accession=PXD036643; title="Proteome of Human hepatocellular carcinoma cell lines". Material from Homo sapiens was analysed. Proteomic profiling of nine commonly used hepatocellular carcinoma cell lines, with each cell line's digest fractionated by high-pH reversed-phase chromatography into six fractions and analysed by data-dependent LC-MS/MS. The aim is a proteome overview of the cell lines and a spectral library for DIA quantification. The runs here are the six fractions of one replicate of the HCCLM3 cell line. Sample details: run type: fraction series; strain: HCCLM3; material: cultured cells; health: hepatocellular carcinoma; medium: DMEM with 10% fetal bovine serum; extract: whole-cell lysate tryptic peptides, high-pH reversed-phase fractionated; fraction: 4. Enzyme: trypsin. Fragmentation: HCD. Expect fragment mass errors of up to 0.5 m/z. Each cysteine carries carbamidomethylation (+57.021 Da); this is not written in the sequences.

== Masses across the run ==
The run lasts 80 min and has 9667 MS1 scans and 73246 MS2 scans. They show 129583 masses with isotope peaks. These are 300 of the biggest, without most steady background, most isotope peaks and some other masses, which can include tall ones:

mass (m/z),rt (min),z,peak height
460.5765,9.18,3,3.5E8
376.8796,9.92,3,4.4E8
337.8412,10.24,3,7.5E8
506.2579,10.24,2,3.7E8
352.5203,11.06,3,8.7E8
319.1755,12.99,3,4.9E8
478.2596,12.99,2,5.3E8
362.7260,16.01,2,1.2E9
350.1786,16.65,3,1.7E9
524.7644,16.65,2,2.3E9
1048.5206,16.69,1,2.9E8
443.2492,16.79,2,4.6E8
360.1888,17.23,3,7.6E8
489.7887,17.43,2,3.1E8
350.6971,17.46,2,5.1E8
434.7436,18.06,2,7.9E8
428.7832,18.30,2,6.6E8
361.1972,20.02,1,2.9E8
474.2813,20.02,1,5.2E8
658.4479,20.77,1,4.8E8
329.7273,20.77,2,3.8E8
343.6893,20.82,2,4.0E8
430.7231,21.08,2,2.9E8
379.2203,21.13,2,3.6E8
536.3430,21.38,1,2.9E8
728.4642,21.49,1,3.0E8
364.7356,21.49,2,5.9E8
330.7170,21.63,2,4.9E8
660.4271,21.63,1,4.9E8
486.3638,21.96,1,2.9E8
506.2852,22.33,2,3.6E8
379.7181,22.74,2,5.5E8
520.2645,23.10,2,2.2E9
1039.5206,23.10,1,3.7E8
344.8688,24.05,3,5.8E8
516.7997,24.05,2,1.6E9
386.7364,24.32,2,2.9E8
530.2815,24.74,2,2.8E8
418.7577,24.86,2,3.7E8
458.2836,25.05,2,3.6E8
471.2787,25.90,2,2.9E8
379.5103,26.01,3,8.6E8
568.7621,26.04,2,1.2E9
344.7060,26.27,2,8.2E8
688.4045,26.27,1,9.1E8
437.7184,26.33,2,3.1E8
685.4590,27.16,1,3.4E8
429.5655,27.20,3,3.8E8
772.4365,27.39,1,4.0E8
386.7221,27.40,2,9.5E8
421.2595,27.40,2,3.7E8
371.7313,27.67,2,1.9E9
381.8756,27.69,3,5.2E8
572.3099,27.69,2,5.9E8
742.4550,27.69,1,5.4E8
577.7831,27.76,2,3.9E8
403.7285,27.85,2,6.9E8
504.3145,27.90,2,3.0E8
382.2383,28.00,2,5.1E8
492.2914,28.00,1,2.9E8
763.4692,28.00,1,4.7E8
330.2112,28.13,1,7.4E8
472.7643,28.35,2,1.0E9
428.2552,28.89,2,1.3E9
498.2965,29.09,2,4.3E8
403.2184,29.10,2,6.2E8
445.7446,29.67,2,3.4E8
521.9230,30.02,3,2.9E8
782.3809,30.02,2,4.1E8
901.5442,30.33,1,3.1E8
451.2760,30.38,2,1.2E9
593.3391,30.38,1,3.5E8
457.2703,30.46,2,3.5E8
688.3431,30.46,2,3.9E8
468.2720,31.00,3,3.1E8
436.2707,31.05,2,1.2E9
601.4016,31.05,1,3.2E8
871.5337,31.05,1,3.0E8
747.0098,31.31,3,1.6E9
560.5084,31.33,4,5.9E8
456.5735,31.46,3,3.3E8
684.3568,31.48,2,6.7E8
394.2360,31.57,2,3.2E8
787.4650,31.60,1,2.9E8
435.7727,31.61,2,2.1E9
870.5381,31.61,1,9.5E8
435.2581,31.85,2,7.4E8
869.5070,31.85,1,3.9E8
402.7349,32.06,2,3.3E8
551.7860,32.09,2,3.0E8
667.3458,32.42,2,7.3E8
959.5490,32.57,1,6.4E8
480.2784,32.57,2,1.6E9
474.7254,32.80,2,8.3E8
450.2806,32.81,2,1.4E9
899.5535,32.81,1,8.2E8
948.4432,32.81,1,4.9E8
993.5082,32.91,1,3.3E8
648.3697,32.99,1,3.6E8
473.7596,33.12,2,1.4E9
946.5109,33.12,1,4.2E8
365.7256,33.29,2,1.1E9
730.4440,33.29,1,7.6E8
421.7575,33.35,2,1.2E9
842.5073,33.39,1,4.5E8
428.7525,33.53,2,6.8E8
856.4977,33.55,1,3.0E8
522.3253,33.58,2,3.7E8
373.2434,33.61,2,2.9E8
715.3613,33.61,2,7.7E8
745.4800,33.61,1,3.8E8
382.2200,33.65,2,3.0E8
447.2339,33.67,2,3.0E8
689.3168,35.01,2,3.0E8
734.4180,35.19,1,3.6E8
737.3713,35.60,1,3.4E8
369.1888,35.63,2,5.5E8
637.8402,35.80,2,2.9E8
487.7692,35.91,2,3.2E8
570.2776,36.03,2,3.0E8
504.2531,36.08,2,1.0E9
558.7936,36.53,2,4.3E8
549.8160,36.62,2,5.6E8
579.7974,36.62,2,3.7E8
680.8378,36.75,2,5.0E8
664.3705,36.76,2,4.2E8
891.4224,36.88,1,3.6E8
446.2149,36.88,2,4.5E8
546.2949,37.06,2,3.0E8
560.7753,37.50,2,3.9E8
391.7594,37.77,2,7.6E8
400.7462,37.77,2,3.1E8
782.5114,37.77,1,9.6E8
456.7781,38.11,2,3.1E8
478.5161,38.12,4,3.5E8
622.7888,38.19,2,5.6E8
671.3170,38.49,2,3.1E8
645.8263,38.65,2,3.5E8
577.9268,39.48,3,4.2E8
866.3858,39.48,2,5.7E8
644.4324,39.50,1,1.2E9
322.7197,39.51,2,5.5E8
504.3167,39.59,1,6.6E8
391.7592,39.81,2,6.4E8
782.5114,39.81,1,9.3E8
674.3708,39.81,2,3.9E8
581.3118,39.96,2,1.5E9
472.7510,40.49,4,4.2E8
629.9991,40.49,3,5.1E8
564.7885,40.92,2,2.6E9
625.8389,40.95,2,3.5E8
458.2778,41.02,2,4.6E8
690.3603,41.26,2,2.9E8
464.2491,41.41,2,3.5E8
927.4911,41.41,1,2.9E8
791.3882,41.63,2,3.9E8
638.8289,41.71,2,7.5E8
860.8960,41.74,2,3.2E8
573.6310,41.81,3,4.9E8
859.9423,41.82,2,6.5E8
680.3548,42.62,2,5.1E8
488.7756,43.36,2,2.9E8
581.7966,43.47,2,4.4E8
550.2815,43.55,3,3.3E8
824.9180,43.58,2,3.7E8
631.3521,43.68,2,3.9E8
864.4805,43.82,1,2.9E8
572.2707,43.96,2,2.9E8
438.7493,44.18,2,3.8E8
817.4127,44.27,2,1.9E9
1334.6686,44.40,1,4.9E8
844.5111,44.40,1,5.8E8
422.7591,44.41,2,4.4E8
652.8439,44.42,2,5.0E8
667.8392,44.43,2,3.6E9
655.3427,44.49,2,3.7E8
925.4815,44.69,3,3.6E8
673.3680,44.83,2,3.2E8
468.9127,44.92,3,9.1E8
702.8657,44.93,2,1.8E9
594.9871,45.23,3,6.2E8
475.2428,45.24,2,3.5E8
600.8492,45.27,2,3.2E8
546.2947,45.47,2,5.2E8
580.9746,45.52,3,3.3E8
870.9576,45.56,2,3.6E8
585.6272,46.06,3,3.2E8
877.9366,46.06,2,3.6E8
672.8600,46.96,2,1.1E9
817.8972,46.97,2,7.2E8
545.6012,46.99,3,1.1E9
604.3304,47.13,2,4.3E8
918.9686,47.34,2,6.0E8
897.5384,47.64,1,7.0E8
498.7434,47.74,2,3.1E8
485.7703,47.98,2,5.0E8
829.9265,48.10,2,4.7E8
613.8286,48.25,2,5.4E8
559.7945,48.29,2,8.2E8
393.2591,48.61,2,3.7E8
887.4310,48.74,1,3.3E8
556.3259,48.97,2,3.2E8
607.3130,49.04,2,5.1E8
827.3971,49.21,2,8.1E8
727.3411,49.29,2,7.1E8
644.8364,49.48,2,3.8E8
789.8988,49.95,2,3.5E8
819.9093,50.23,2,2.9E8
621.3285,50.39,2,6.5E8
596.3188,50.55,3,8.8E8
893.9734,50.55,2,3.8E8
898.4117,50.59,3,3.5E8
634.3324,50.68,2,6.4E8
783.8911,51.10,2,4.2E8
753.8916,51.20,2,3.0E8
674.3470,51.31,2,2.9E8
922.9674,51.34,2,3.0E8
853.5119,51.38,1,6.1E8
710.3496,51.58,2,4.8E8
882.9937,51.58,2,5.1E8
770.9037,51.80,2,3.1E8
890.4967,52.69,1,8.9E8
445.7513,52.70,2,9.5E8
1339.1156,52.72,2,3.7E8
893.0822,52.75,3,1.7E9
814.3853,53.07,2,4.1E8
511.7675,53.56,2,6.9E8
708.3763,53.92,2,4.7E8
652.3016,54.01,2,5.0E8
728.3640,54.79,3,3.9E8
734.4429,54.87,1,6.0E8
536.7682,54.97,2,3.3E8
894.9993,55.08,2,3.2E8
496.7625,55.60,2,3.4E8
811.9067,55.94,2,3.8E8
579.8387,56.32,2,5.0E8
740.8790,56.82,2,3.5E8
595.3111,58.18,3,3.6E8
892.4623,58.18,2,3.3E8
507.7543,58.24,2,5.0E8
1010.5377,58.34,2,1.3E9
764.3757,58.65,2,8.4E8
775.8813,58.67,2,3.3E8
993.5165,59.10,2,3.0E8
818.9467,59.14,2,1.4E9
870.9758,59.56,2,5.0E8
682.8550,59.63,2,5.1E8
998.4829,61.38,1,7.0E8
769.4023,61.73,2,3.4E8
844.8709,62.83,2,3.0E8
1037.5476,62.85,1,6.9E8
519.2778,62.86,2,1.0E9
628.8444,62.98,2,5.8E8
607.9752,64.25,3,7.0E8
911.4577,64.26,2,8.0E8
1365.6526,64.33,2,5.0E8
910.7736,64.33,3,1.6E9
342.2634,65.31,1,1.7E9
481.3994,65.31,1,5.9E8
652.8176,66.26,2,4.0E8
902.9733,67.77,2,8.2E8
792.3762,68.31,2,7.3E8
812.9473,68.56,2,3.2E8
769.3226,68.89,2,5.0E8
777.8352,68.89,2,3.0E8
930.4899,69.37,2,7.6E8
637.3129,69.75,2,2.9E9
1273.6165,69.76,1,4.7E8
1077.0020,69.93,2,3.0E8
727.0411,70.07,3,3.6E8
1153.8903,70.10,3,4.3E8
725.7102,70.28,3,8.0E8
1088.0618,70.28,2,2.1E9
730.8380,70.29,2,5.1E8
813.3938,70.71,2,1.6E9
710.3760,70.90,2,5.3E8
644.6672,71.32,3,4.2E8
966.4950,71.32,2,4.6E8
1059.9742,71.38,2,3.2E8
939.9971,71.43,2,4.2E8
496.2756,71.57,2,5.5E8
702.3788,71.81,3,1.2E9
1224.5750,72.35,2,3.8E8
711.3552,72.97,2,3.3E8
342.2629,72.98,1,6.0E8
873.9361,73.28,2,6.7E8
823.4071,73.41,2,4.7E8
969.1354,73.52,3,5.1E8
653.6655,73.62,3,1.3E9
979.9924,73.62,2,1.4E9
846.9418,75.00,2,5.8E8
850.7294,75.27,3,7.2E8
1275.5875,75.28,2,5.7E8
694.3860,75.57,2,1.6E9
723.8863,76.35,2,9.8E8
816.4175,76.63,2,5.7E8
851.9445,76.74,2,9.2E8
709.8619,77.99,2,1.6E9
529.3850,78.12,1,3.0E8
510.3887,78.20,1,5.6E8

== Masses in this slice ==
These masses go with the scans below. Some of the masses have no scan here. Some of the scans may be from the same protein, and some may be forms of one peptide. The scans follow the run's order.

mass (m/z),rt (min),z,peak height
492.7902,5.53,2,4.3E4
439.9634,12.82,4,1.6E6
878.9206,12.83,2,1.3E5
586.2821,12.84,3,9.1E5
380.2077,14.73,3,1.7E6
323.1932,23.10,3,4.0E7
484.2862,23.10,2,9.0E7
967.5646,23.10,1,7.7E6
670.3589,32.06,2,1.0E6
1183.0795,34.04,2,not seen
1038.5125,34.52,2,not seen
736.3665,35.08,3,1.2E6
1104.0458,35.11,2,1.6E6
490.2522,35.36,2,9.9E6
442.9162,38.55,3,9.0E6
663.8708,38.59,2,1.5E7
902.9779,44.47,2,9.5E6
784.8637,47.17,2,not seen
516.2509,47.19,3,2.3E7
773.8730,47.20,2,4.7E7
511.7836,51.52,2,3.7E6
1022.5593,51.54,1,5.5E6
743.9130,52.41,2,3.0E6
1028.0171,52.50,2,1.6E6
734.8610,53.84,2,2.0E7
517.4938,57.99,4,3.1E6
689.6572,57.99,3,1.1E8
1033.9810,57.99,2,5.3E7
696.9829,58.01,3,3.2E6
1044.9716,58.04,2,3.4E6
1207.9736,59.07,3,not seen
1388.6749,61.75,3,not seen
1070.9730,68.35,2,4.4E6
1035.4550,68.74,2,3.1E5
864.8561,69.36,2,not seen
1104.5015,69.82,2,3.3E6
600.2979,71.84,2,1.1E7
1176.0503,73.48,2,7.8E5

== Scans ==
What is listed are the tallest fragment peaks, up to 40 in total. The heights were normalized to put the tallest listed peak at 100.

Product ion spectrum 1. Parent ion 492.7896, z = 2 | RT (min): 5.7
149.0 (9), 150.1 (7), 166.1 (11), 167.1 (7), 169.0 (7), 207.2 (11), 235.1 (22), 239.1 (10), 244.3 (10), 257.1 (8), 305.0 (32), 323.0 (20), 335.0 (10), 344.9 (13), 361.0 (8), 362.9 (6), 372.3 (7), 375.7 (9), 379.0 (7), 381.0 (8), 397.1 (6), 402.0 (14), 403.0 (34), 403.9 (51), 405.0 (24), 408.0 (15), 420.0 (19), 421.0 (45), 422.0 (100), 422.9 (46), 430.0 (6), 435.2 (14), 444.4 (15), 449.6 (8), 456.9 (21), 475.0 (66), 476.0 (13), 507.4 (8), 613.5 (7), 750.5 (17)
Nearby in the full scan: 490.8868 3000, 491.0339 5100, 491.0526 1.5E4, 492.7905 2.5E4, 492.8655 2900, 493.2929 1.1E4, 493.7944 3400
Candidates, best first:
1. PHHIQKPK (0.75)
Source protein: Ubiquitin-like modifier-activating enzyme 6 (UBA6, A0AVT1), if the peptide is right
Annotation: 207.2: a2, 235.1: b2, 244.3: y2, 375.7: y6++, 420.0: b7++, 444.4: y7++, 750.5: y6

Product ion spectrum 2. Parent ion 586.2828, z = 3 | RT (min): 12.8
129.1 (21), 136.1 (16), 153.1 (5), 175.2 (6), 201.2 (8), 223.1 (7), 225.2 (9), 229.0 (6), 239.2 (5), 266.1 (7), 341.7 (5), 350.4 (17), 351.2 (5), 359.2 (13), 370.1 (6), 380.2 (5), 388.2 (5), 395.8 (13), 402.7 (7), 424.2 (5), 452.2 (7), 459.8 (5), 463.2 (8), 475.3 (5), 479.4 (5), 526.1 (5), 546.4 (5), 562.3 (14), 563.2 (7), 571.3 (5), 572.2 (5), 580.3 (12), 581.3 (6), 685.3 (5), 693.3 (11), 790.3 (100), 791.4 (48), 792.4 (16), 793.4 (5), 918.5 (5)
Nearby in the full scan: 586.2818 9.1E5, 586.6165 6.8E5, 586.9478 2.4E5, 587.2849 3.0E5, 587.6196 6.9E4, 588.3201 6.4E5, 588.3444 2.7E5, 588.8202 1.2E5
Candidates, best first:
1. YSHTVNHKPMVCQR (0.99)
Source protein: UPF0461 protein C5orf24 (C5orf24, Q7Z6I8)
Annotation: 136.1: immonium Y, 175.2: y1, 223.1: a2, 370.1: b3-H2O, 388.2: b3, 395.8: y6++, 459.8: y7++, 463.2: y3, 475.3: b8-H2O++, 562.3: y4, 580.3: precursor-H2O+++, 693.3: y5, 790.3: y6, 791.4: y6 iso1, 918.5: y7

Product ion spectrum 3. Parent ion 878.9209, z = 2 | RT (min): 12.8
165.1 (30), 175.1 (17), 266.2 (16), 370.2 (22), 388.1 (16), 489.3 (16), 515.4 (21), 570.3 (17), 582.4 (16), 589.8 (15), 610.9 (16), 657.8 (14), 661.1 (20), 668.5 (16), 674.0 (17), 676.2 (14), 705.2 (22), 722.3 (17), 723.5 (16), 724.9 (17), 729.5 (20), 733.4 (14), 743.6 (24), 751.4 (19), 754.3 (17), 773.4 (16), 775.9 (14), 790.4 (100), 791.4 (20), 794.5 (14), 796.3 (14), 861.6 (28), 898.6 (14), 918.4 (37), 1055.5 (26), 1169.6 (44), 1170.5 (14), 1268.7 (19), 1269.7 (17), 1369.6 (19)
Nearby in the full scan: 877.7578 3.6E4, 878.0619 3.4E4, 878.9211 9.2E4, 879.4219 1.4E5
Same neutral mass as scan 2, at another charge and at about the same time. The peaks in common include scan 2's b3, y1, y6 and y7.
Candidates, best first:
1. YSHTVNHKPMVCQR (0.99)
Source protein: UPF0461 protein C5orf24 (C5orf24, Q7Z6I8)
Annotation: 175.1: y1, 370.2: b3-H2O, 388.1: b3, 489.3: b4, 570.3: b5-H2O, 754.3: y12++, 773.4: y6-NH3, 790.4: y6, 791.4: y6 iso1, 918.4: y7, 1055.5: y8, 1169.6: y9, 1170.5: y9 iso1, 1268.7: y10, 1269.7: y10 iso1, 1369.6: y11

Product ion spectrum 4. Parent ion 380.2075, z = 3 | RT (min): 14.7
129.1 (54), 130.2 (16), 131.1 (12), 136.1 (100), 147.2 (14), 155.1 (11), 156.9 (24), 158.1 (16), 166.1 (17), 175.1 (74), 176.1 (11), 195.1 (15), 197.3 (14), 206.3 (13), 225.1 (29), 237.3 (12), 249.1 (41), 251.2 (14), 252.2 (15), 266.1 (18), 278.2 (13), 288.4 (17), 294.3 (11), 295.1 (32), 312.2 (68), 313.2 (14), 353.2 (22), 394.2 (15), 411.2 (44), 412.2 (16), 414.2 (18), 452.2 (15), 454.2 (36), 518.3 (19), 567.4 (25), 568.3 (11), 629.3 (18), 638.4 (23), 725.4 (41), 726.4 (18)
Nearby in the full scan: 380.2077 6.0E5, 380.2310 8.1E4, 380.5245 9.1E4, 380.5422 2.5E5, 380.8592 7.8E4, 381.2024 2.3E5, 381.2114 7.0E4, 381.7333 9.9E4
Candidates, best first:
1. YIHSAGVVHR (0.99)
Source protein: Mitogen-activated protein kinase 13 (MAPK13, O15264)
Annotation: 136.1: immonium Y, 175.1: y1, 206.3: y3++, 249.1: a2, 251.2: b4++, 288.4: y8+++, 295.1: y2-NH3, 312.2: y2, 411.2: y3, 412.2: y3 iso1, 414.2: b3 or b8++, 567.4: y5, 568.3: y5 iso1, 629.3: b6, 638.4: y6, 725.4: y7, 726.4: y7 iso1

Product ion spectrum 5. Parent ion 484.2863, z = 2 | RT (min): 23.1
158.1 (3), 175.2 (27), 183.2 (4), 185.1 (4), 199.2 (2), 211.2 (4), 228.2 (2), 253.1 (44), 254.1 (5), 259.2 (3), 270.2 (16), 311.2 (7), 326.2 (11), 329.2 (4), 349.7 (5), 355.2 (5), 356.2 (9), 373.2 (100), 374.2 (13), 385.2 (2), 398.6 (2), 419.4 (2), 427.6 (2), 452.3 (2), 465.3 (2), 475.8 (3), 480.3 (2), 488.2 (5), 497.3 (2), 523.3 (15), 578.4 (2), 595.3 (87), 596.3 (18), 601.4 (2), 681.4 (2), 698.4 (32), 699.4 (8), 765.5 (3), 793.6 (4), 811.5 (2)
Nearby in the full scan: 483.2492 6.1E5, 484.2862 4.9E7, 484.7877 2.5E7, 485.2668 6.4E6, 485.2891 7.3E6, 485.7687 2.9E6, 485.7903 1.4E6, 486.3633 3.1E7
Candidates, best first:
1. LRPLDPTR (0.99)
Source protein: Eukaryotic translation initiation factor 4 gamma 1 (EIF4G1, Q04637)
Annotation: 158.1: y1-NH3, 175.2: y1, 253.1: b2-NH3, 259.2: y2-NH3, 270.2: b2, 349.7: y6++, 355.2: y3-H2O, 356.2: y3-NH3, 373.2: y3, 374.2: y3 iso1, 452.3: a4, 480.3: b4, 488.2: y4, 578.4: b5-NH3, 595.3: b5, 596.3: b5 iso1, 601.4: y5, 681.4: y6-NH3, 698.4: y6, 699.4: y6 iso1, 765.5: a7, 793.6: b7

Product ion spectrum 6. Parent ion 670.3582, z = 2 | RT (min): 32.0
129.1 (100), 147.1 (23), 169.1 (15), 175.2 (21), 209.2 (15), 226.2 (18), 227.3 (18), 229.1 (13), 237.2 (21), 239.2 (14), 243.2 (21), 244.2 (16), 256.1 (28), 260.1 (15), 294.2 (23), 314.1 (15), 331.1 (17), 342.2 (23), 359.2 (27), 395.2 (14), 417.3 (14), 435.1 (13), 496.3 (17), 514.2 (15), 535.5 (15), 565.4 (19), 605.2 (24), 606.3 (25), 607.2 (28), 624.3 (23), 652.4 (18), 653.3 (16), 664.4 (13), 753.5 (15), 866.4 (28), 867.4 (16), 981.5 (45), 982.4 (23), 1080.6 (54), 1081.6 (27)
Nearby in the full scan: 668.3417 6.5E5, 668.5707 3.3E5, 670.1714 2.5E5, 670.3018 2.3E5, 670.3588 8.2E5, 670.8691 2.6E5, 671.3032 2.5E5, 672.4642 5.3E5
Candidates, best first:
1. MKVDLEQHLAR (0.99)
Source protein: Protein tweety homolog 2 (TTYH2, Q9BSA4)
Annotation: 175.2: y1, 229.1: y2-NH3, 243.2: b2-NH3, 260.1: b2, 294.2: b5++, 331.1: a3, 342.2: b3-NH3 or y3-NH3, 359.2: b3 or y3, 496.3: y4, 605.2: y10++, 624.3: y5, 753.5: y6, 866.4: y7, 867.4: y7 iso1, 981.5: y8, 982.4: y8 iso1, 1080.6: y9, 1081.6: y9 iso1

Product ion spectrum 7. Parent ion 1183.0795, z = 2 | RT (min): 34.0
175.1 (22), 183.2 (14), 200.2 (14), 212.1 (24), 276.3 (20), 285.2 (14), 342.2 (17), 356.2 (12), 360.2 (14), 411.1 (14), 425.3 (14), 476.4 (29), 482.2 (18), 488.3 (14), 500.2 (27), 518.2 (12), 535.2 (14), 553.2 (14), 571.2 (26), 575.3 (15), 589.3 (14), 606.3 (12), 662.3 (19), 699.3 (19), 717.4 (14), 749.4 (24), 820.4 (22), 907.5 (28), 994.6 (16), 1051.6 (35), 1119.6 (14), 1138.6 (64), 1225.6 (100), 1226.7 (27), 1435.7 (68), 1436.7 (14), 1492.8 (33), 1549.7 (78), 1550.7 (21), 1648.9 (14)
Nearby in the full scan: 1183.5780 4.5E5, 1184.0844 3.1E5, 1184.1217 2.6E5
Candidates, best first:
1. ASASGSGAQVGGPISSGSSASSVTVTR (0.99)
Source protein: Prelamin-A/C (LMNA, P02545)
Annotation: 175.1: y1, 212.1: b3-H2O, 276.3: y2, 356.2: b5-H2O, 476.4: y4, 500.2: b7-H2O, 518.2: b7, 571.2: b8-H2O, 575.3: y5, 589.3: b8, 662.3: y6, 699.3: b9-H2O, 717.4: b9, 749.4: y7, 820.4: y8, 907.5: y9, 994.6: y10, 1051.6: y11, 1138.6: y12, 1225.6: y13, 1226.7: y13 iso1, 1435.7: y15, 1436.7: y15 iso1, 1492.8: y16, 1549.7: y17, 1550.7: y17 iso1, 1648.9: y18

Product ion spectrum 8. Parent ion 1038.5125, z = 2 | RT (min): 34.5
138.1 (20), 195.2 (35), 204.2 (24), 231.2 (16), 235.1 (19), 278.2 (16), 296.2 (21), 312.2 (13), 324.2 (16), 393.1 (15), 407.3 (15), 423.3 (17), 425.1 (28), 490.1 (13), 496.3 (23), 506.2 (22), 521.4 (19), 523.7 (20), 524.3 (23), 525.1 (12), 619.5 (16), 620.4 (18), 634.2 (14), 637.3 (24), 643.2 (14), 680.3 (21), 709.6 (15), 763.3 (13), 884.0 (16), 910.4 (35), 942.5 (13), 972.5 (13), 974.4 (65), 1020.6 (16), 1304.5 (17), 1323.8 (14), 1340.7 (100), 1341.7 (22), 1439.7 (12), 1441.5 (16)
Candidates, best first:
1. GHTEVIVPHLTESYNSHR (0.90)
Source protein: Ubiquitin-like modifier-activating enzyme 6 (UBA6, A0AVT1)
Annotation: 195.2: b2, 278.2: b3-H2O, 296.2: b3, 312.2: y2, 407.3: b4-H2O, 425.1: b4, 496.3: a5 or y4-NH3, 506.2: b5-H2O, 524.3: b5, 619.5: b6-H2O, 637.3: b6, 763.3: y6, 942.5: a9 or b17-H2O++, 1340.7: y11, 1341.7: y11 iso1, 1439.7: y12

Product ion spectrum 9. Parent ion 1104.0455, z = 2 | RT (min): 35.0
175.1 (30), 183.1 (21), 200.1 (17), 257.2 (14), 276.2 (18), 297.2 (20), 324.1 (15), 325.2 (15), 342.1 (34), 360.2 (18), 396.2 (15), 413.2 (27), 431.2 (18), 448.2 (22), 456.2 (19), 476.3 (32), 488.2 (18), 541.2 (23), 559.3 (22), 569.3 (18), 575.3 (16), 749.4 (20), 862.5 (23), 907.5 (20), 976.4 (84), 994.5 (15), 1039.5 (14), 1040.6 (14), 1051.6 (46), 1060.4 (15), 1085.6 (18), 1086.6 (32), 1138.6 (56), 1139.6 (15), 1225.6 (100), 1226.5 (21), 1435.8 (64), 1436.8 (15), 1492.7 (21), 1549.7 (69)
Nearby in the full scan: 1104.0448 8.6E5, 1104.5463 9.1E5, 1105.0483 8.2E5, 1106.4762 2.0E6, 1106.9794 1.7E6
Compared with scan 7, the neutral mass is about 158.07 Da lighter. Shared peaks include scan 7's y9, y10, y11, y12, y13, y15, y16 and y17. Moved by the same mass: scan 7's b7 to 360.2 (b5 here), b8 to 431.2 (b6 here), b9 to 559.3 (b7 here).
Candidates, best first:
1. ASGSGAQVGGPISSGSSASSVTVTR (0.99)
Source protein: Prelamin-A/C (LMNA, P02545)
Annotation: 175.1: y1, 276.2: y2, 342.1: b5-H2O, 360.2: b5, 413.2: b6-H2O, 431.2: b6, 476.3: y4, 541.2: b7-H2O, 559.3: b7, 575.3: y5, 749.4: y7, 907.5: y9, 994.5: y10, 1051.6: y11, 1138.6: y12, 1225.6: y13, 1226.5: y13 iso1, 1435.8: y15, 1436.8: y15 iso1, 1492.7: y16, 1549.7: y17

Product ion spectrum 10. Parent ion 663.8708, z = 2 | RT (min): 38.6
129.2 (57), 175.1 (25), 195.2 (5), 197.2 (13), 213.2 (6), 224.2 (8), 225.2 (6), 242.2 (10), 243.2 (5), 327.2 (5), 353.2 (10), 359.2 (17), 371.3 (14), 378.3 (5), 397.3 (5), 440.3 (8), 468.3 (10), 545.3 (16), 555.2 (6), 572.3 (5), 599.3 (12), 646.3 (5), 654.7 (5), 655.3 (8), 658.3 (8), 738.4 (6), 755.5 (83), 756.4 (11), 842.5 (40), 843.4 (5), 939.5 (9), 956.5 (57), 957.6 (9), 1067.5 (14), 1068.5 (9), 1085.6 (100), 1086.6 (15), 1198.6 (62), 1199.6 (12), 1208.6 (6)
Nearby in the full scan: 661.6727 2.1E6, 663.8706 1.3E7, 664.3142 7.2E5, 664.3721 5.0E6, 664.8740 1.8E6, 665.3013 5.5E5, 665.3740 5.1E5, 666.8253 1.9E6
Candidates, best first:
1. KLENSPLGEALR (0.99)
Source protein: OCIA domain-containing protein 1 (OCIAD1, Q9NX40)
Annotation: 175.1: y1, 224.2: b2-H2O, 242.2: b2, 353.2: b3-H2O, 359.2: y3, 371.3: b3, 378.3: y7++, 468.3: b4-NH3, 545.3: y5, 555.2: b5-NH3, 572.3: b5, 658.3: y6, 738.4: y7-NH3, 755.5: y7, 756.4: y7 iso1, 842.5: y8, 843.4: y8 iso1, 939.5: y9-NH3, 956.5: y9, 957.6: y9 iso1, 1067.5: y10-H2O, 1085.6: y10, 1086.6: y10 iso1, 1198.6: y11, 1199.6: y11 iso1

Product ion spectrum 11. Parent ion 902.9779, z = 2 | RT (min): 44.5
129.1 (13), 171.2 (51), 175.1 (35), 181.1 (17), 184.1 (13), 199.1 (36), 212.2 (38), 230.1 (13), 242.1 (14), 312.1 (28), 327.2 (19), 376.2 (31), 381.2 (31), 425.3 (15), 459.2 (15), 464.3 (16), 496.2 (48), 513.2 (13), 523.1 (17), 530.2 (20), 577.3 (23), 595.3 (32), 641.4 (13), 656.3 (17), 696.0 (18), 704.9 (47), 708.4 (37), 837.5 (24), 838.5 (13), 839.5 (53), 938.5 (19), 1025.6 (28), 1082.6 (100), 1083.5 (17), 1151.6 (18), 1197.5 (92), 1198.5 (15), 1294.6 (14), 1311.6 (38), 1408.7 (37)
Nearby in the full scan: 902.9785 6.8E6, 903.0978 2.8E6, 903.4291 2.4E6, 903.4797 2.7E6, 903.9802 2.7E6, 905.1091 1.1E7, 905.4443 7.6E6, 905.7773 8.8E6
Candidates, best first:
1. VVPTPNN[Deamidated]GSTELVALHR (0.95)
Source protein: Endoplasmic reticulum transmembrane helix translocase (ATP13A1, Q9HD20)
Annotation: 171.2: a2, 175.1: y1, 181.1: b2-H2O, 199.1: b2, 312.1: y2, 425.3: y3, 496.2: y4, 513.2: y9++, 577.3: y5-H2O, 595.3: y5, 656.3: y12++, 696.0: y13-H2O++, 704.9: y13++, 708.4: y6, 837.5: y7, 838.5: y7 iso1, 938.5: y8, 1025.6: y9, 1082.6: y10, 1083.5: y10 iso1, 1197.5: y11, 1198.5: y11 iso1, 1294.6: y12-NH3, 1311.6: y12, 1408.7: y13

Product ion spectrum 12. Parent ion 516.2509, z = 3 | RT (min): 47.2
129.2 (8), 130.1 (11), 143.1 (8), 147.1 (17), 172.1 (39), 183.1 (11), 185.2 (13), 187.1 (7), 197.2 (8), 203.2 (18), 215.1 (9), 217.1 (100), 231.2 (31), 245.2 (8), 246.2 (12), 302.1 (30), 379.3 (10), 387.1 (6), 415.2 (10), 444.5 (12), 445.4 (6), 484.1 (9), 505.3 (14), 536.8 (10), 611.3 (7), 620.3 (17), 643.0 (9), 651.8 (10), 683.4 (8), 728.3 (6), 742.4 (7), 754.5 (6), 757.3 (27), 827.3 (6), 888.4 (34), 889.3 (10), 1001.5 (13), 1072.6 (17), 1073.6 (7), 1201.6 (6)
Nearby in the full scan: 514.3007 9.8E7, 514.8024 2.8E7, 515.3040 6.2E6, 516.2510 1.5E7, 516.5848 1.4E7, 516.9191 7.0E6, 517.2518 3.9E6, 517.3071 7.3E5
Candidates, best first:
1. MLTEAIMHDCVVK (0.99)
Source protein: Eukaryotic translation initiation factor 4 gamma 1 (EIF4G1, Q04637) (or a close relative)
Annotation: 129.2: y1-H2O, 130.1: y1-NH3, 147.1: y1, 217.1: a2, 245.2: b2, 246.2: y2, 379.3: y6++, 444.5: y7++, 505.3: y4, 536.8: y9++, 620.3: y5, 757.3: y6, 888.4: y7, 889.3: y7 iso1, 1001.5: y8, 1072.6: y9, 1073.6: y9 iso1, 1201.6: y10

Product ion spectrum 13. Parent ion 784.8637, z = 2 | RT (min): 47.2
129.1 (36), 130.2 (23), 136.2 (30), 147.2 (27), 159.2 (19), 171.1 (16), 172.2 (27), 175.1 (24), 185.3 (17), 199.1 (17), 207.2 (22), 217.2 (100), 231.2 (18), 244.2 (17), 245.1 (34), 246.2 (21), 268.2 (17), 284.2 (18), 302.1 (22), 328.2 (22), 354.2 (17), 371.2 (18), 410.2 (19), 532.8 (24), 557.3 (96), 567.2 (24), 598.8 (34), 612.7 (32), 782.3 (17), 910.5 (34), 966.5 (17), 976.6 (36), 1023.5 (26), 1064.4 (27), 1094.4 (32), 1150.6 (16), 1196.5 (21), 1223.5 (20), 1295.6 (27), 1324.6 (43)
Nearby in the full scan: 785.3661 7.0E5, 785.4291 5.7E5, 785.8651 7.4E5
Relative to scan 12, the neutral mass is about 21.98 Da heavier. Recurring here: that scan's b2 and y1. Moved by the same mass: scan 12's y7 to 910.5, y8 to 1023.5, y9 to 1094.4, y10 to 1223.5.
Candidates, best first:
1. MLTEAIMHDCVVK + a sodium ion in place of a proton (+21.982 Da) (site open) (0.90)
Source protein: Eukaryotic translation initiation factor 4 gamma 1 (EIF4G1, Q04637) (or a close relative)
Annotation: 129.1: y1-H2O, 147.2: y1, 217.2: a2, 245.1: b2, 328.2: b3-H2O or y3-NH3, 532.8: b9++, 612.7: y10++ or b10++, 910.5: y7, 1023.5: y8, 1064.4: b9, 1094.4: y9, 1196.5: a10, 1223.5: y10, 1295.6: a11, 1324.6: y11

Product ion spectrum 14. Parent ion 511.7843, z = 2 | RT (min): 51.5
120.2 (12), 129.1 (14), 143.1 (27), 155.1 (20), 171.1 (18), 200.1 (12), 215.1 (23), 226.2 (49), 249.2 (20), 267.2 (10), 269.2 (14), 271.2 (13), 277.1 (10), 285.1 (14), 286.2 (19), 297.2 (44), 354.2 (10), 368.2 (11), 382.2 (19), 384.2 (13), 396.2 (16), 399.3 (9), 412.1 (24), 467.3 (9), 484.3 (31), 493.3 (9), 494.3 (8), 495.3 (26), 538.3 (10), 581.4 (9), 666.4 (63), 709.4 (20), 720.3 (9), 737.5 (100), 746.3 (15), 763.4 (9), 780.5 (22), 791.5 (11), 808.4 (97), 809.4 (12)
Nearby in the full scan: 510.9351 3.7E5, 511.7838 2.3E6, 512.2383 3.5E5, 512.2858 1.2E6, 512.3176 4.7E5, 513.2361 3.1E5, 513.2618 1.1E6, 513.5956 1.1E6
Candidates, best first:
1. LTAAQALTHP (0.99)
Source protein: Mitogen-activated protein kinase 13 (MAPK13, O15264)
Annotation: 215.1: b2, 286.2: b3, 354.2: y3, 467.3: y4, 538.3: y5, 666.4: y6, 737.5: y7, 808.4: y8, 809.4: y8 iso1

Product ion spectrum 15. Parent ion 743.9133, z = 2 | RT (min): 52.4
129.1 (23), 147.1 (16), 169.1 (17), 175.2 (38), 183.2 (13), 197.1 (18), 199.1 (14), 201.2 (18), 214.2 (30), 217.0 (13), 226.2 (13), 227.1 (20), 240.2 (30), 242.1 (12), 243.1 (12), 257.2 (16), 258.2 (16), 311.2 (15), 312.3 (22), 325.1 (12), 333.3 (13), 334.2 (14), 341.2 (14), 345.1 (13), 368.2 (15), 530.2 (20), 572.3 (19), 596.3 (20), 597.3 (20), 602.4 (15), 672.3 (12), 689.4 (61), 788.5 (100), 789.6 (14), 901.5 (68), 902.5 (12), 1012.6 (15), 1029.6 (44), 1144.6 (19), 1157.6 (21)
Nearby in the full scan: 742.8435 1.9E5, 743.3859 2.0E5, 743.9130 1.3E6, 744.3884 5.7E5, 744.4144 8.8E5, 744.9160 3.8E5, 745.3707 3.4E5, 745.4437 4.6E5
Candidates, best first:
1. LSEQQIVSNTLVR (0.99)
Source protein: Eukaryotic translation initiation factor 4 gamma 1 (EIF4G1, Q04637)
Annotation: 175.2: y1, 183.2: b2-H2O, 201.2: b2, 257.2: y2-NH3, 312.3: b3-H2O, 345.1: y6++, 602.4: y5, 689.4: y6, 788.5: y7, 789.6: y7 iso1, 901.5: y8, 902.5: y8 iso1, 1012.6: y9-NH3, 1029.6: y9, 1157.6: y10

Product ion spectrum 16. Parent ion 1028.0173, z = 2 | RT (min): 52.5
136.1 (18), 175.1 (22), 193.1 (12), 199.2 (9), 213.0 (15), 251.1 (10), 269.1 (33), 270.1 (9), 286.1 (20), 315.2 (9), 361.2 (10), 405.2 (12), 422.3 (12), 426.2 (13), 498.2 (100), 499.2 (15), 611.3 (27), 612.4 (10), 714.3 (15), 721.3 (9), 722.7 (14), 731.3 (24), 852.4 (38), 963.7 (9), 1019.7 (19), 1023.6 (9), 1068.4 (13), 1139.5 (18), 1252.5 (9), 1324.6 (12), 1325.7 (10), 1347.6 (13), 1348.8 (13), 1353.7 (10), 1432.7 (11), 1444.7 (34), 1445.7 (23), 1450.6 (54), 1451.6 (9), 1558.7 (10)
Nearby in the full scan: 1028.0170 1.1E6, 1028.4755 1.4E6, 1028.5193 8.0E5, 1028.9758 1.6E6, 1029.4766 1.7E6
Candidates, best first:
1. ERPDLPPVQYEPVLCSR (0.99)
Source protein: Protein transport protein Sec23B (SEC23B, Q15437)
Annotation: 136.1: immonium Y, 175.1: y1, 269.1: b2-NH3, 286.1: b2, 405.2: y3-NH3, 422.3: y3, 498.2: b4, 499.2: b4 iso1, 611.3: b5, 612.4: b5 iso1, 714.3: y6-NH3, 722.7: y12++, 731.3: y6, 963.7: y16++, 1019.7: precursor-NH3++, 1023.6: y8, 1324.6: b11, 1325.7: b11 iso1, 1347.6: y11, 1348.8: y11 iso1, 1444.7: y12, 1445.7: y12 iso1

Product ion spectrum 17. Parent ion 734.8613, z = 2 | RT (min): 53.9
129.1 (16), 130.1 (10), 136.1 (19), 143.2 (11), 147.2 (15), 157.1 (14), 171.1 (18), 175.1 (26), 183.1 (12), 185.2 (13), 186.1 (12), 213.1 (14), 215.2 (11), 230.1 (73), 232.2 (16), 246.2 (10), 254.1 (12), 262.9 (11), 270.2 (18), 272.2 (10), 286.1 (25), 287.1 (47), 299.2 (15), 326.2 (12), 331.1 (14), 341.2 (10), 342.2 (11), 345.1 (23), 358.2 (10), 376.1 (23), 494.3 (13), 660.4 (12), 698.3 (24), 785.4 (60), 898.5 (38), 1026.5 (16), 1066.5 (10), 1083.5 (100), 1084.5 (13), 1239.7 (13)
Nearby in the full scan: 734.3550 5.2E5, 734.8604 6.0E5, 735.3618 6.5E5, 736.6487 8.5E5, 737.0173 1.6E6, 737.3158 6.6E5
Candidates, best first:
1. NDGVGQISGFYVGR (0.99)
Source protein: Ferroptosis suppressor protein 1 (AIFM2, Q9BRQ8)
Annotation: 136.1: immonium Y, 157.1: y1-H2O, 175.1: y1, 213.1: b2-NH3, 215.2: y2-NH3, 230.1: b2, 232.2: y2, 270.2: b3-NH3, 287.1: b3, 331.1: y3, 358.2: a4, 494.3: y4, 698.3: y6, 785.4: y7, 898.5: y8, 1026.5: y9, 1066.5: y10-NH3, 1083.5: y10, 1084.5: y10 iso1, 1239.7: y12

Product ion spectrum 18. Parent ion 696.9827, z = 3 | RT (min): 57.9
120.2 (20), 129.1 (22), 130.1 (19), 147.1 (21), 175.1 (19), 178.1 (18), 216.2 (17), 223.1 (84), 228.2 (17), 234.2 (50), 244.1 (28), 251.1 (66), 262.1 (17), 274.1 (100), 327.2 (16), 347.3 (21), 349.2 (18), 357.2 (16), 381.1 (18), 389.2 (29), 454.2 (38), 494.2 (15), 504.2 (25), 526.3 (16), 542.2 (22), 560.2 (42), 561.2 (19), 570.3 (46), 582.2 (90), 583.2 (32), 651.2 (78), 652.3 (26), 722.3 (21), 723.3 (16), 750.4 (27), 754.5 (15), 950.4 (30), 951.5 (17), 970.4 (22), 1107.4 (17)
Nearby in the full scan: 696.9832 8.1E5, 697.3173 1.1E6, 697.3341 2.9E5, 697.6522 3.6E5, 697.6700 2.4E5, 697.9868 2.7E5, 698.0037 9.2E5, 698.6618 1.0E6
Candidates, best first: unassigned

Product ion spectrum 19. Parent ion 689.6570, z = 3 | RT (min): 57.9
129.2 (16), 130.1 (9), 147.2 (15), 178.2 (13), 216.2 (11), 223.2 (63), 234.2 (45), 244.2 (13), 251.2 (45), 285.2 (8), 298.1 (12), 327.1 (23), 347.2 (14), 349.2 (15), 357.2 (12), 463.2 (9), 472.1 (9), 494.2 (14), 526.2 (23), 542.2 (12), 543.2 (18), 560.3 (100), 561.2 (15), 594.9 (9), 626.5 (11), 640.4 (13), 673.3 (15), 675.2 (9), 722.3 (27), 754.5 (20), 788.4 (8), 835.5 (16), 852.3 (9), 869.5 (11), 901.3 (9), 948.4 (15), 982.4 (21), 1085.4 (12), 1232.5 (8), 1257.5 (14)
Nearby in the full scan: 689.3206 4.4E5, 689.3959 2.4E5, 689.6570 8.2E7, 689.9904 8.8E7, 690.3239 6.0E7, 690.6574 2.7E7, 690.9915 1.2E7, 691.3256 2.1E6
Candidates, best first:
1. HLNEIDLFHCIDPNDSK (0.99)
Source protein: Prostaglandin E synthase 3 (PTGES3, Q15185)
Annotation: 129.2: y1-H2O, 147.2: y1, 216.2: y2-H2O, 223.2: a2, 234.2: y2, 251.2: b2, 347.2: b3-H2O, 349.2: y3, 463.2: y4, 494.2: b4, 542.2: y5-H2O, 543.2: y9++ or y5-NH3, 560.3: y5, 561.2: y5 iso1, 640.4: b10++, 673.3: y11++, 675.2: y6, 722.3: b6, 754.5: b12++, 788.4: y7, 835.5: b7, 852.3: y14++, 948.4: y8, 982.4: b8, 1085.4: y9, 1232.5: y10

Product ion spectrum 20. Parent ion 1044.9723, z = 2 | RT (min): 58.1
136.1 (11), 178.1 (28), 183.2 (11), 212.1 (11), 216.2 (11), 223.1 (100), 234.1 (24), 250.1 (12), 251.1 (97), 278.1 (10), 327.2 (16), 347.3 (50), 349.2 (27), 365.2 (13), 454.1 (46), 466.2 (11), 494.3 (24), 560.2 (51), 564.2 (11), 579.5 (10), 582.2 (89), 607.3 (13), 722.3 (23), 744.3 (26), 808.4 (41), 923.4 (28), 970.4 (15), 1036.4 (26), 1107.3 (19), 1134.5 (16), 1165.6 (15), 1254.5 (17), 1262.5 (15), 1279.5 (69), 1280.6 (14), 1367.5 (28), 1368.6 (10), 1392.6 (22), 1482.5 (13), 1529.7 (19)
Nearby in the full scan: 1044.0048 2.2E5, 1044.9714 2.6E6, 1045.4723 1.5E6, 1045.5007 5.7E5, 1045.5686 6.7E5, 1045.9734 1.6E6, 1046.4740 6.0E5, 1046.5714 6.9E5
Relative to scan 19, this peptide measures about 21.98 Da heavier. Recurring here: scan 19's b2, b4, b6, y2, y3 and y5. Shifted by that mass: scan 19's y8 to 970.4, y9 to 1107.3, y10 to 1254.5.
Candidates, best first:
1. HLNEIDLFHCIDPNDSK, carrying a sodium ion in place of a proton (+21.982 Da) at an undetermined site (0.90)
Source protein: Prostaglandin E synthase 3 (PTGES3, Q15185)
Annotation: 216.2: y2-H2O, 223.1: a2, 234.1: y2, 251.1: b2, 347.3: b3-H2O, 349.2: y3, 365.2: b3, 466.2: a4, 494.3: b4, 560.2: y5, 607.3: b5, 722.3: b6, 970.4: y8, 1107.3: y9, 1254.5: y10, 1262.5: b10-NH3, 1279.5: b10, 1280.6: b10 iso1, 1367.5: y11, 1368.6: y11 iso1, 1392.6: b11, 1482.5: y12, 1529.7: b12

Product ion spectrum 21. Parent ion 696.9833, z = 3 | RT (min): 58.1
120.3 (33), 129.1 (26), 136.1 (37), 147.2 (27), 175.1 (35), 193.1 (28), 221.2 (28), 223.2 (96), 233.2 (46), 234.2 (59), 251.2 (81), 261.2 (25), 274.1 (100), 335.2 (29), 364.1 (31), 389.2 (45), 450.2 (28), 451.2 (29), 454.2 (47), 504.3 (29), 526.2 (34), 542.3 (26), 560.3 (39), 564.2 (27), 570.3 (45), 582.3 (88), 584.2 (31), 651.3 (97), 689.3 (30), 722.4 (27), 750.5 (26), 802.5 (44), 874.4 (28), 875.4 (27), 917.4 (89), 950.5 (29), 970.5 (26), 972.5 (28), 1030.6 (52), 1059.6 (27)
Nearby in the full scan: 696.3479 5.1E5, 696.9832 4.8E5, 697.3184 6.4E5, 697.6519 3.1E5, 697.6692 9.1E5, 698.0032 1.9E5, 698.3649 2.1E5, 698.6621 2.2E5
Candidates, best first: none found

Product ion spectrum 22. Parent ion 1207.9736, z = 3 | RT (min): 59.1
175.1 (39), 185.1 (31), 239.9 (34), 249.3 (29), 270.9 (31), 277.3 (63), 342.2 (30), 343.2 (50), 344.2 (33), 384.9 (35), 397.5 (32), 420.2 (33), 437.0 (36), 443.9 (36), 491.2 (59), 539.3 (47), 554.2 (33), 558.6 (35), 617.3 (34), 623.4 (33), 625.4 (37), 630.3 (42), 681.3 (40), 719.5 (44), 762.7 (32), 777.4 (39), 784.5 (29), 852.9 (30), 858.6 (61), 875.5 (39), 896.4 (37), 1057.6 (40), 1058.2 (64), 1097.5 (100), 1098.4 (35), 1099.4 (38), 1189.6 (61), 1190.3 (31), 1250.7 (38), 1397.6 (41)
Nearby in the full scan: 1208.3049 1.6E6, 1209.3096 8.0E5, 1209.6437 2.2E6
Candidates, best first: no peptide assigned

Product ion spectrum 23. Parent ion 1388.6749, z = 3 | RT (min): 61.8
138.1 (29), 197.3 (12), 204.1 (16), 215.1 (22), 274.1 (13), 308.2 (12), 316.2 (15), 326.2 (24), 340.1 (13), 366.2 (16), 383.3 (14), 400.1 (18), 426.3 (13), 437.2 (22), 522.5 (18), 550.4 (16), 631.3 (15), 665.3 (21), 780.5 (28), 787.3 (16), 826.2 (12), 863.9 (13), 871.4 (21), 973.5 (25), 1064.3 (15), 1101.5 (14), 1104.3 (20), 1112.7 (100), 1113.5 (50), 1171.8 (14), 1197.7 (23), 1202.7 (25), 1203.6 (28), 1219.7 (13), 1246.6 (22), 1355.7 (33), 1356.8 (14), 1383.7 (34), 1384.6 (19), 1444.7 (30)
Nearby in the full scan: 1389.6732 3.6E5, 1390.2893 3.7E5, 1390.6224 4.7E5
Candidates, best first:
1. ELTVDPTAAGDVRPIMHHPPNQIDDLETQWGVGSSPQR (0.90)
Source protein: Kinesin-like protein KIF2A (KIF2A, O00139)
Annotation: 215.1: a2, 316.2: a3 or y6++, 326.2: b3-H2O, 383.3: y3-NH3, 400.1: y3, 631.3: y6, 780.5: y14++, 787.3: y8, 973.5: y9, 1064.3: y19++, 1101.5: y10, 1112.7: y20++, 1202.7: y11, 1444.7: y13

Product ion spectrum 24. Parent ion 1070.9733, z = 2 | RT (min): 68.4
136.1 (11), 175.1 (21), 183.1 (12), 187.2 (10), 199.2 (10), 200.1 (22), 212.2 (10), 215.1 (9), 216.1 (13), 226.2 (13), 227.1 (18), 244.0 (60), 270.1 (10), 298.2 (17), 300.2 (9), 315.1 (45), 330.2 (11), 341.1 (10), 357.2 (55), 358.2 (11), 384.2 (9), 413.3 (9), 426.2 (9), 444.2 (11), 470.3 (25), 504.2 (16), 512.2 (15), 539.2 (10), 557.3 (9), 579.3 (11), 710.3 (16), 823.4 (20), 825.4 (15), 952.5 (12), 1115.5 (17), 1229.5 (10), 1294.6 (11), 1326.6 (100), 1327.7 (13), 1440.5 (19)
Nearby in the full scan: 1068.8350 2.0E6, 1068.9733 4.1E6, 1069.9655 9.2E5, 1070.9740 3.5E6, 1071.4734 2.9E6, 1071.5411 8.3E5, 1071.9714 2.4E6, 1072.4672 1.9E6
Candidates, best first:
1. AQDVDATNPNYEIMCMIR (0.99)
Source protein: Kinesin-like protein KIF2A (KIF2A, O00139)
Annotation: 136.1: immonium Y, 175.1: y1, 183.1: b2-NH3, 200.1: b2, 270.1: y2-H2O, 298.2: b3-NH3, 315.1: b3, 512.2: b5-NH3, 579.3: y4, 710.3: y5, 823.4: y6, 952.5: y7, 1115.5: y8, 1229.5: y9, 1326.6: y10, 1327.7: y10 iso1, 1440.5: y11

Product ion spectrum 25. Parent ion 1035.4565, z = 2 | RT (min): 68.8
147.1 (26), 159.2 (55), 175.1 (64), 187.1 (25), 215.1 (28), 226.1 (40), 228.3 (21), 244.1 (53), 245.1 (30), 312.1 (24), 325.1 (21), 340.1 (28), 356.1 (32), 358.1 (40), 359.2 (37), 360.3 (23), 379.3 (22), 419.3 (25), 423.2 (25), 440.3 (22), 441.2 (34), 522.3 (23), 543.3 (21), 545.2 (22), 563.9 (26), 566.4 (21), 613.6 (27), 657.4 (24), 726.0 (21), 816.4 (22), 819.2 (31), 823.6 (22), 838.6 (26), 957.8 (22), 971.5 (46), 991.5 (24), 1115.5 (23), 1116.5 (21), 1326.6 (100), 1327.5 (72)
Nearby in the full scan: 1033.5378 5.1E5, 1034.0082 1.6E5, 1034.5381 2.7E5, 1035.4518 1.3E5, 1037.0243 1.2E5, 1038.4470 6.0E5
Compared with scan 24, the neutral mass is about 71.03 Da lighter. Recurring here: that scan's y1, y6, y8 and y10. Moved by the same mass: scan 24's b3 to 244.1 (b2 here).
Candidates, best first:
1. QDVDATNPNYEIMCMIR (0.90)
Source protein: Kinesin-like protein KIF2A (KIF2A, O00139)
Annotation: 175.1: y1, 226.1: b2-H2O, 244.1: b2, 325.1: b3-H2O, 419.3: y3, 440.3: b4-H2O, 441.2: b4-NH3, 823.6: y6, 971.5: y16++, 1115.5: y8, 1326.6: y10, 1327.5: y10 iso1

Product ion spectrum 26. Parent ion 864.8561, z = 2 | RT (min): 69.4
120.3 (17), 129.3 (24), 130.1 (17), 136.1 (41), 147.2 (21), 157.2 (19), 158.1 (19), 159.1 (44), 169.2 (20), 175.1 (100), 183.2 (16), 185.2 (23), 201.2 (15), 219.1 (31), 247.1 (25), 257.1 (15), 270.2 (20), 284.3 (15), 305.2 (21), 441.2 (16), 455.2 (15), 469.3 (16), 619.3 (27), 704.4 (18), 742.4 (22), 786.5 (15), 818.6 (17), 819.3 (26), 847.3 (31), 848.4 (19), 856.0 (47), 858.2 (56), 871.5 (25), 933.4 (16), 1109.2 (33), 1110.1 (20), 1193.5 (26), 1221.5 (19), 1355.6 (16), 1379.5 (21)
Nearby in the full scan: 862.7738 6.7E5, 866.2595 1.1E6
Candidates, best first:
1. VFAECNDESFWFR, carrying a sodium ion in place of a proton (+21.982 Da) at an undetermined site (0.90)
Source protein: OCIA domain-containing protein 1 (OCIAD1, Q9NX40)
Annotation: 120.3: immonium F, 157.2: y1-H2O, 159.1: immonium W, 175.1: y1, 219.1: a2, 247.1: b2, 305.2: y2-NH3, 441.2: a4, 469.3: b4, 742.4: y5, 856.0: precursor-H2O++, 858.2: b7, 871.5: y6, 1193.5: a10, 1221.5: b10

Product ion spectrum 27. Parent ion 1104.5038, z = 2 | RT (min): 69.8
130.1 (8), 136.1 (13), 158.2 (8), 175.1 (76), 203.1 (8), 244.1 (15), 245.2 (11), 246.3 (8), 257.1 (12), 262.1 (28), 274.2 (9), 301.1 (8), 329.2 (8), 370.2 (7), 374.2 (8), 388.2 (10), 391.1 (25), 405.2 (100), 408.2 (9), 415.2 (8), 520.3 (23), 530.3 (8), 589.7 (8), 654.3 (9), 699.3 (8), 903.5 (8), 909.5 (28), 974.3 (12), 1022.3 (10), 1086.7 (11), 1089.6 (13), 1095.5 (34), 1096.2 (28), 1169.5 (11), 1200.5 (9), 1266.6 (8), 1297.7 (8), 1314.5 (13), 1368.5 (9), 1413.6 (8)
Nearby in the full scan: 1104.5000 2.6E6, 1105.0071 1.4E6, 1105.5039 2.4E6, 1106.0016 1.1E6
Candidates, best first: not identified

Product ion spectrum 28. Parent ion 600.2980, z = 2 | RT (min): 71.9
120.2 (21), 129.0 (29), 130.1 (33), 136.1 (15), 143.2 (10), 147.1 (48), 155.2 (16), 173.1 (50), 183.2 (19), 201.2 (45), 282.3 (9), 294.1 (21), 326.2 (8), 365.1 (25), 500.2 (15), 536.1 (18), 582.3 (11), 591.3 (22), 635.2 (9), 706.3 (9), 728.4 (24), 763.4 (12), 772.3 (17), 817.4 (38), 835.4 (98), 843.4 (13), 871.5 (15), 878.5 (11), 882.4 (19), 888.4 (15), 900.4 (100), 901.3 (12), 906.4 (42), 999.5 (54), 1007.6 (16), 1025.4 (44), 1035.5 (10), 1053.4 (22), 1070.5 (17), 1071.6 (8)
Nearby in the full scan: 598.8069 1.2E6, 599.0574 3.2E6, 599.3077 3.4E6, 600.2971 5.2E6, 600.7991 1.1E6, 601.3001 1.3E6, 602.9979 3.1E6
Candidates, best first:
1. EAVGDLLDAFK and a sodium ion in place of a proton (+21.982 Da), position not fixed by the fragments (0.90)
Source protein: Eukaryotic translation initiation factor 4 gamma 1 (EIF4G1, Q04637)
Annotation: 120.2: immonium F, 129.0: y1-H2O, 130.1: y1-NH3, 147.1: y1, 173.1: a2, 183.2: b2-H2O, 201.2: b2, 282.3: b3-H2O, 294.1: y2, 365.1: y3, 500.2: y9++, 536.1: y10++, 591.3: precursor-H2O++, 728.4: y6, 817.4: b8-H2O, 835.4: b8, 843.4: y7, 882.4: y8-H2O, 888.4: b9-H2O, 900.4: y8, 901.3: y8 iso1, 906.4: b9, 999.5: y9, 1035.5: b10-H2O, 1053.4: b10, 1070.5: y10, 1071.6: y10 iso1

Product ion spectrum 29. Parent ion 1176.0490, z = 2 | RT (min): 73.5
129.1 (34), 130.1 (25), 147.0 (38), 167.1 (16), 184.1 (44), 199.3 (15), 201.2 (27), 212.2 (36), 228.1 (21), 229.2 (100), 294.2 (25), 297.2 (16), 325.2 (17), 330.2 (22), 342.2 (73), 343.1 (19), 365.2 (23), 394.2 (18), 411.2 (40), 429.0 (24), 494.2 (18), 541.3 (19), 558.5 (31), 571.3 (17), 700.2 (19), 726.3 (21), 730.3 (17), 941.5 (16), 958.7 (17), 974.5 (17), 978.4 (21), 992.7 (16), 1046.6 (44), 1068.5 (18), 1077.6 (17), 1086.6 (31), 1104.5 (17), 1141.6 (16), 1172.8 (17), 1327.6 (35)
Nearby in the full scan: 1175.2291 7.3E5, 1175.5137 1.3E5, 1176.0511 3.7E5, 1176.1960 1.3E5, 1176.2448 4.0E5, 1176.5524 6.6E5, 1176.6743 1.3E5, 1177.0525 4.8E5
Candidates, best first:
1. NNLSFIETSALDSTNVEEAFK + a sodium ion in place of a proton (+21.982 Da) (site open) (0.40)
Source protein: Ras-related protein Rab-11B (RAB11B, Q15907), if the peptide is right
Annotation: 129.1: y1-H2O, 147.0: y1, 201.2: a2, 229.2: b2, 294.2: y2, 325.2: b3-NH3, 342.2: b3, 365.2: y3, 411.2: b4-H2O, 429.0: b4, 494.2: y4, 978.4: a9, 1077.6: b10, 1327.6: b12

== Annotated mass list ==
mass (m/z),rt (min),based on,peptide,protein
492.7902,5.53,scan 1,PHHIQKPK (uncertain),"UBA6, if the peptide is right"
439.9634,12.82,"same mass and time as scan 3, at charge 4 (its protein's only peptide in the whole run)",YSHTVNHKPMVCQR,C5orf24 (rests on one peptide)
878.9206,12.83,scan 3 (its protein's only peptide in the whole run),YSHTVNHKPMVCQR,C5orf24 (rests on one peptide)
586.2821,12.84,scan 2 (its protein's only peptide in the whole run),YSHTVNHKPMVCQR,C5orf24 (rests on one peptide)
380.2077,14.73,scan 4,YIHSAGVVHR,MAPK13
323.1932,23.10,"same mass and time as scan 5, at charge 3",LRPLDPTR,EIF4G1
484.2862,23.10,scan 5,LRPLDPTR,EIF4G1
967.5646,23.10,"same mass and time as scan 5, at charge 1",LRPLDPTR,EIF4G1
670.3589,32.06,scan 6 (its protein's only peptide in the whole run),MKVDLEQHLAR,TTYH2 (rests on one peptide)
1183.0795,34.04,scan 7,ASASGSGAQVGGPISSGSSASSVTVTR,LMNA
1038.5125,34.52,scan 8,GHTEVIVPHLTESYNSHR,UBA6
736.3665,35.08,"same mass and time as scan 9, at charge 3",ASGSGAQVGGPISSGSSASSVTVTR,LMNA
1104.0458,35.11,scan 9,ASGSGAQVGGPISSGSSASSVTVTR,LMNA
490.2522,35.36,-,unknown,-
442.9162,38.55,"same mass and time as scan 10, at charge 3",KLENSPLGEALR,OCIAD1
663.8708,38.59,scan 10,KLENSPLGEALR,OCIAD1
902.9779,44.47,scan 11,VVPTPNN[Deamidated]GSTELVALHR,ATP13A1
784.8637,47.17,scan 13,"MLTEAIMHDCVVK, carrying a sodium ion in place of a proton (+21.982 Da) at an undetermined site",EIF4G1 (or a close relative)
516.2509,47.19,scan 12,MLTEAIMHDCVVK,EIF4G1 (or a close relative)
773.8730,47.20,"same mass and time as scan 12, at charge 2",MLTEAIMHDCVVK,EIF4G1 (or a close relative)
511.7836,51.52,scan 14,LTAAQALTHP,MAPK13
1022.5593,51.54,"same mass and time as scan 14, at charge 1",LTAAQALTHP,MAPK13
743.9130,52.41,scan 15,LSEQQIVSNTLVR,EIF4G1
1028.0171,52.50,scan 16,ERPDLPPVQYEPVLCSR,SEC23B
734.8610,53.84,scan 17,NDGVGQISGFYVGR,AIFM2
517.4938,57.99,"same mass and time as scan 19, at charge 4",HLNEIDLFHCIDPNDSK,PTGES3
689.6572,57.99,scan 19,HLNEIDLFHCIDPNDSK,PTGES3
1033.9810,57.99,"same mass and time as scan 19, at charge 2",HLNEIDLFHCIDPNDSK,PTGES3
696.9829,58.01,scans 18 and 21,unknown,-
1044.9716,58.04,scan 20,HLNEIDLFHCIDPNDSK with a sodium ion in place of a proton (+21.982 Da) (unlocalised),PTGES3
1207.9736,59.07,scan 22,unknown,-
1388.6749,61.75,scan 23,ELTVDPTAAGDVRPIMHHPPNQIDDLETQWGVGSSPQR,KIF2A
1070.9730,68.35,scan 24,AQDVDATNPNYEIMCMIR,KIF2A
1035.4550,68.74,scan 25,QDVDATNPNYEIMCMIR,KIF2A
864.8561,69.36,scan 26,VFAECNDESFWFR with a sodium ion in place of a proton (+21.982 Da); the site is not settled,OCIAD1
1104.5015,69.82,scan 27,unknown,-
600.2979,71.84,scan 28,EAVGDLLDAFK + a sodium ion in place of a proton (+21.982 Da) (site open),EIF4G1
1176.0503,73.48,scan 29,NNLSFIETSALDSTNVEEAFK + a sodium ion in place of a proton (+21.982 Da) (site open) (only a guess),"RAB11B, if the peptide is right"

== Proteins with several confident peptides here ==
- Scans 4 and 14: 2 peptides of Mitogen-activated protein kinase 13 (MAPK13, O15264). These scans cover residues 140-149 and 297-306 of its 365 residues.
- Scans 5, 12, 13, 15 and 28: 4 peptides of Eukaryotic translation initiation factor 4 gamma 1 (EIF4G1, Q04637). These scans cover residues 525-535, 649-656, 910-922 and 1468-1480 of its 1599 residues. 1 of the peptides could also come from a close relative.
- Scans 7 and 9: 2 peptides of Prelamin-A/C (LMNA, P02545). These scans cover residues 598-624 of its 664 residues.
- Scans 10 and 26: 2 peptides of OCIA domain-containing protein 1 (OCIAD1, Q9NX40). These scans cover residues 34-46 and 104-115 of its 245 residues.
- Scans 23, 24 and 25: 3 peptides of Kinesin-like protein KIF2A (KIF2A, O00139). These scans cover residues 185-202 and 552-589 of its 706 residues.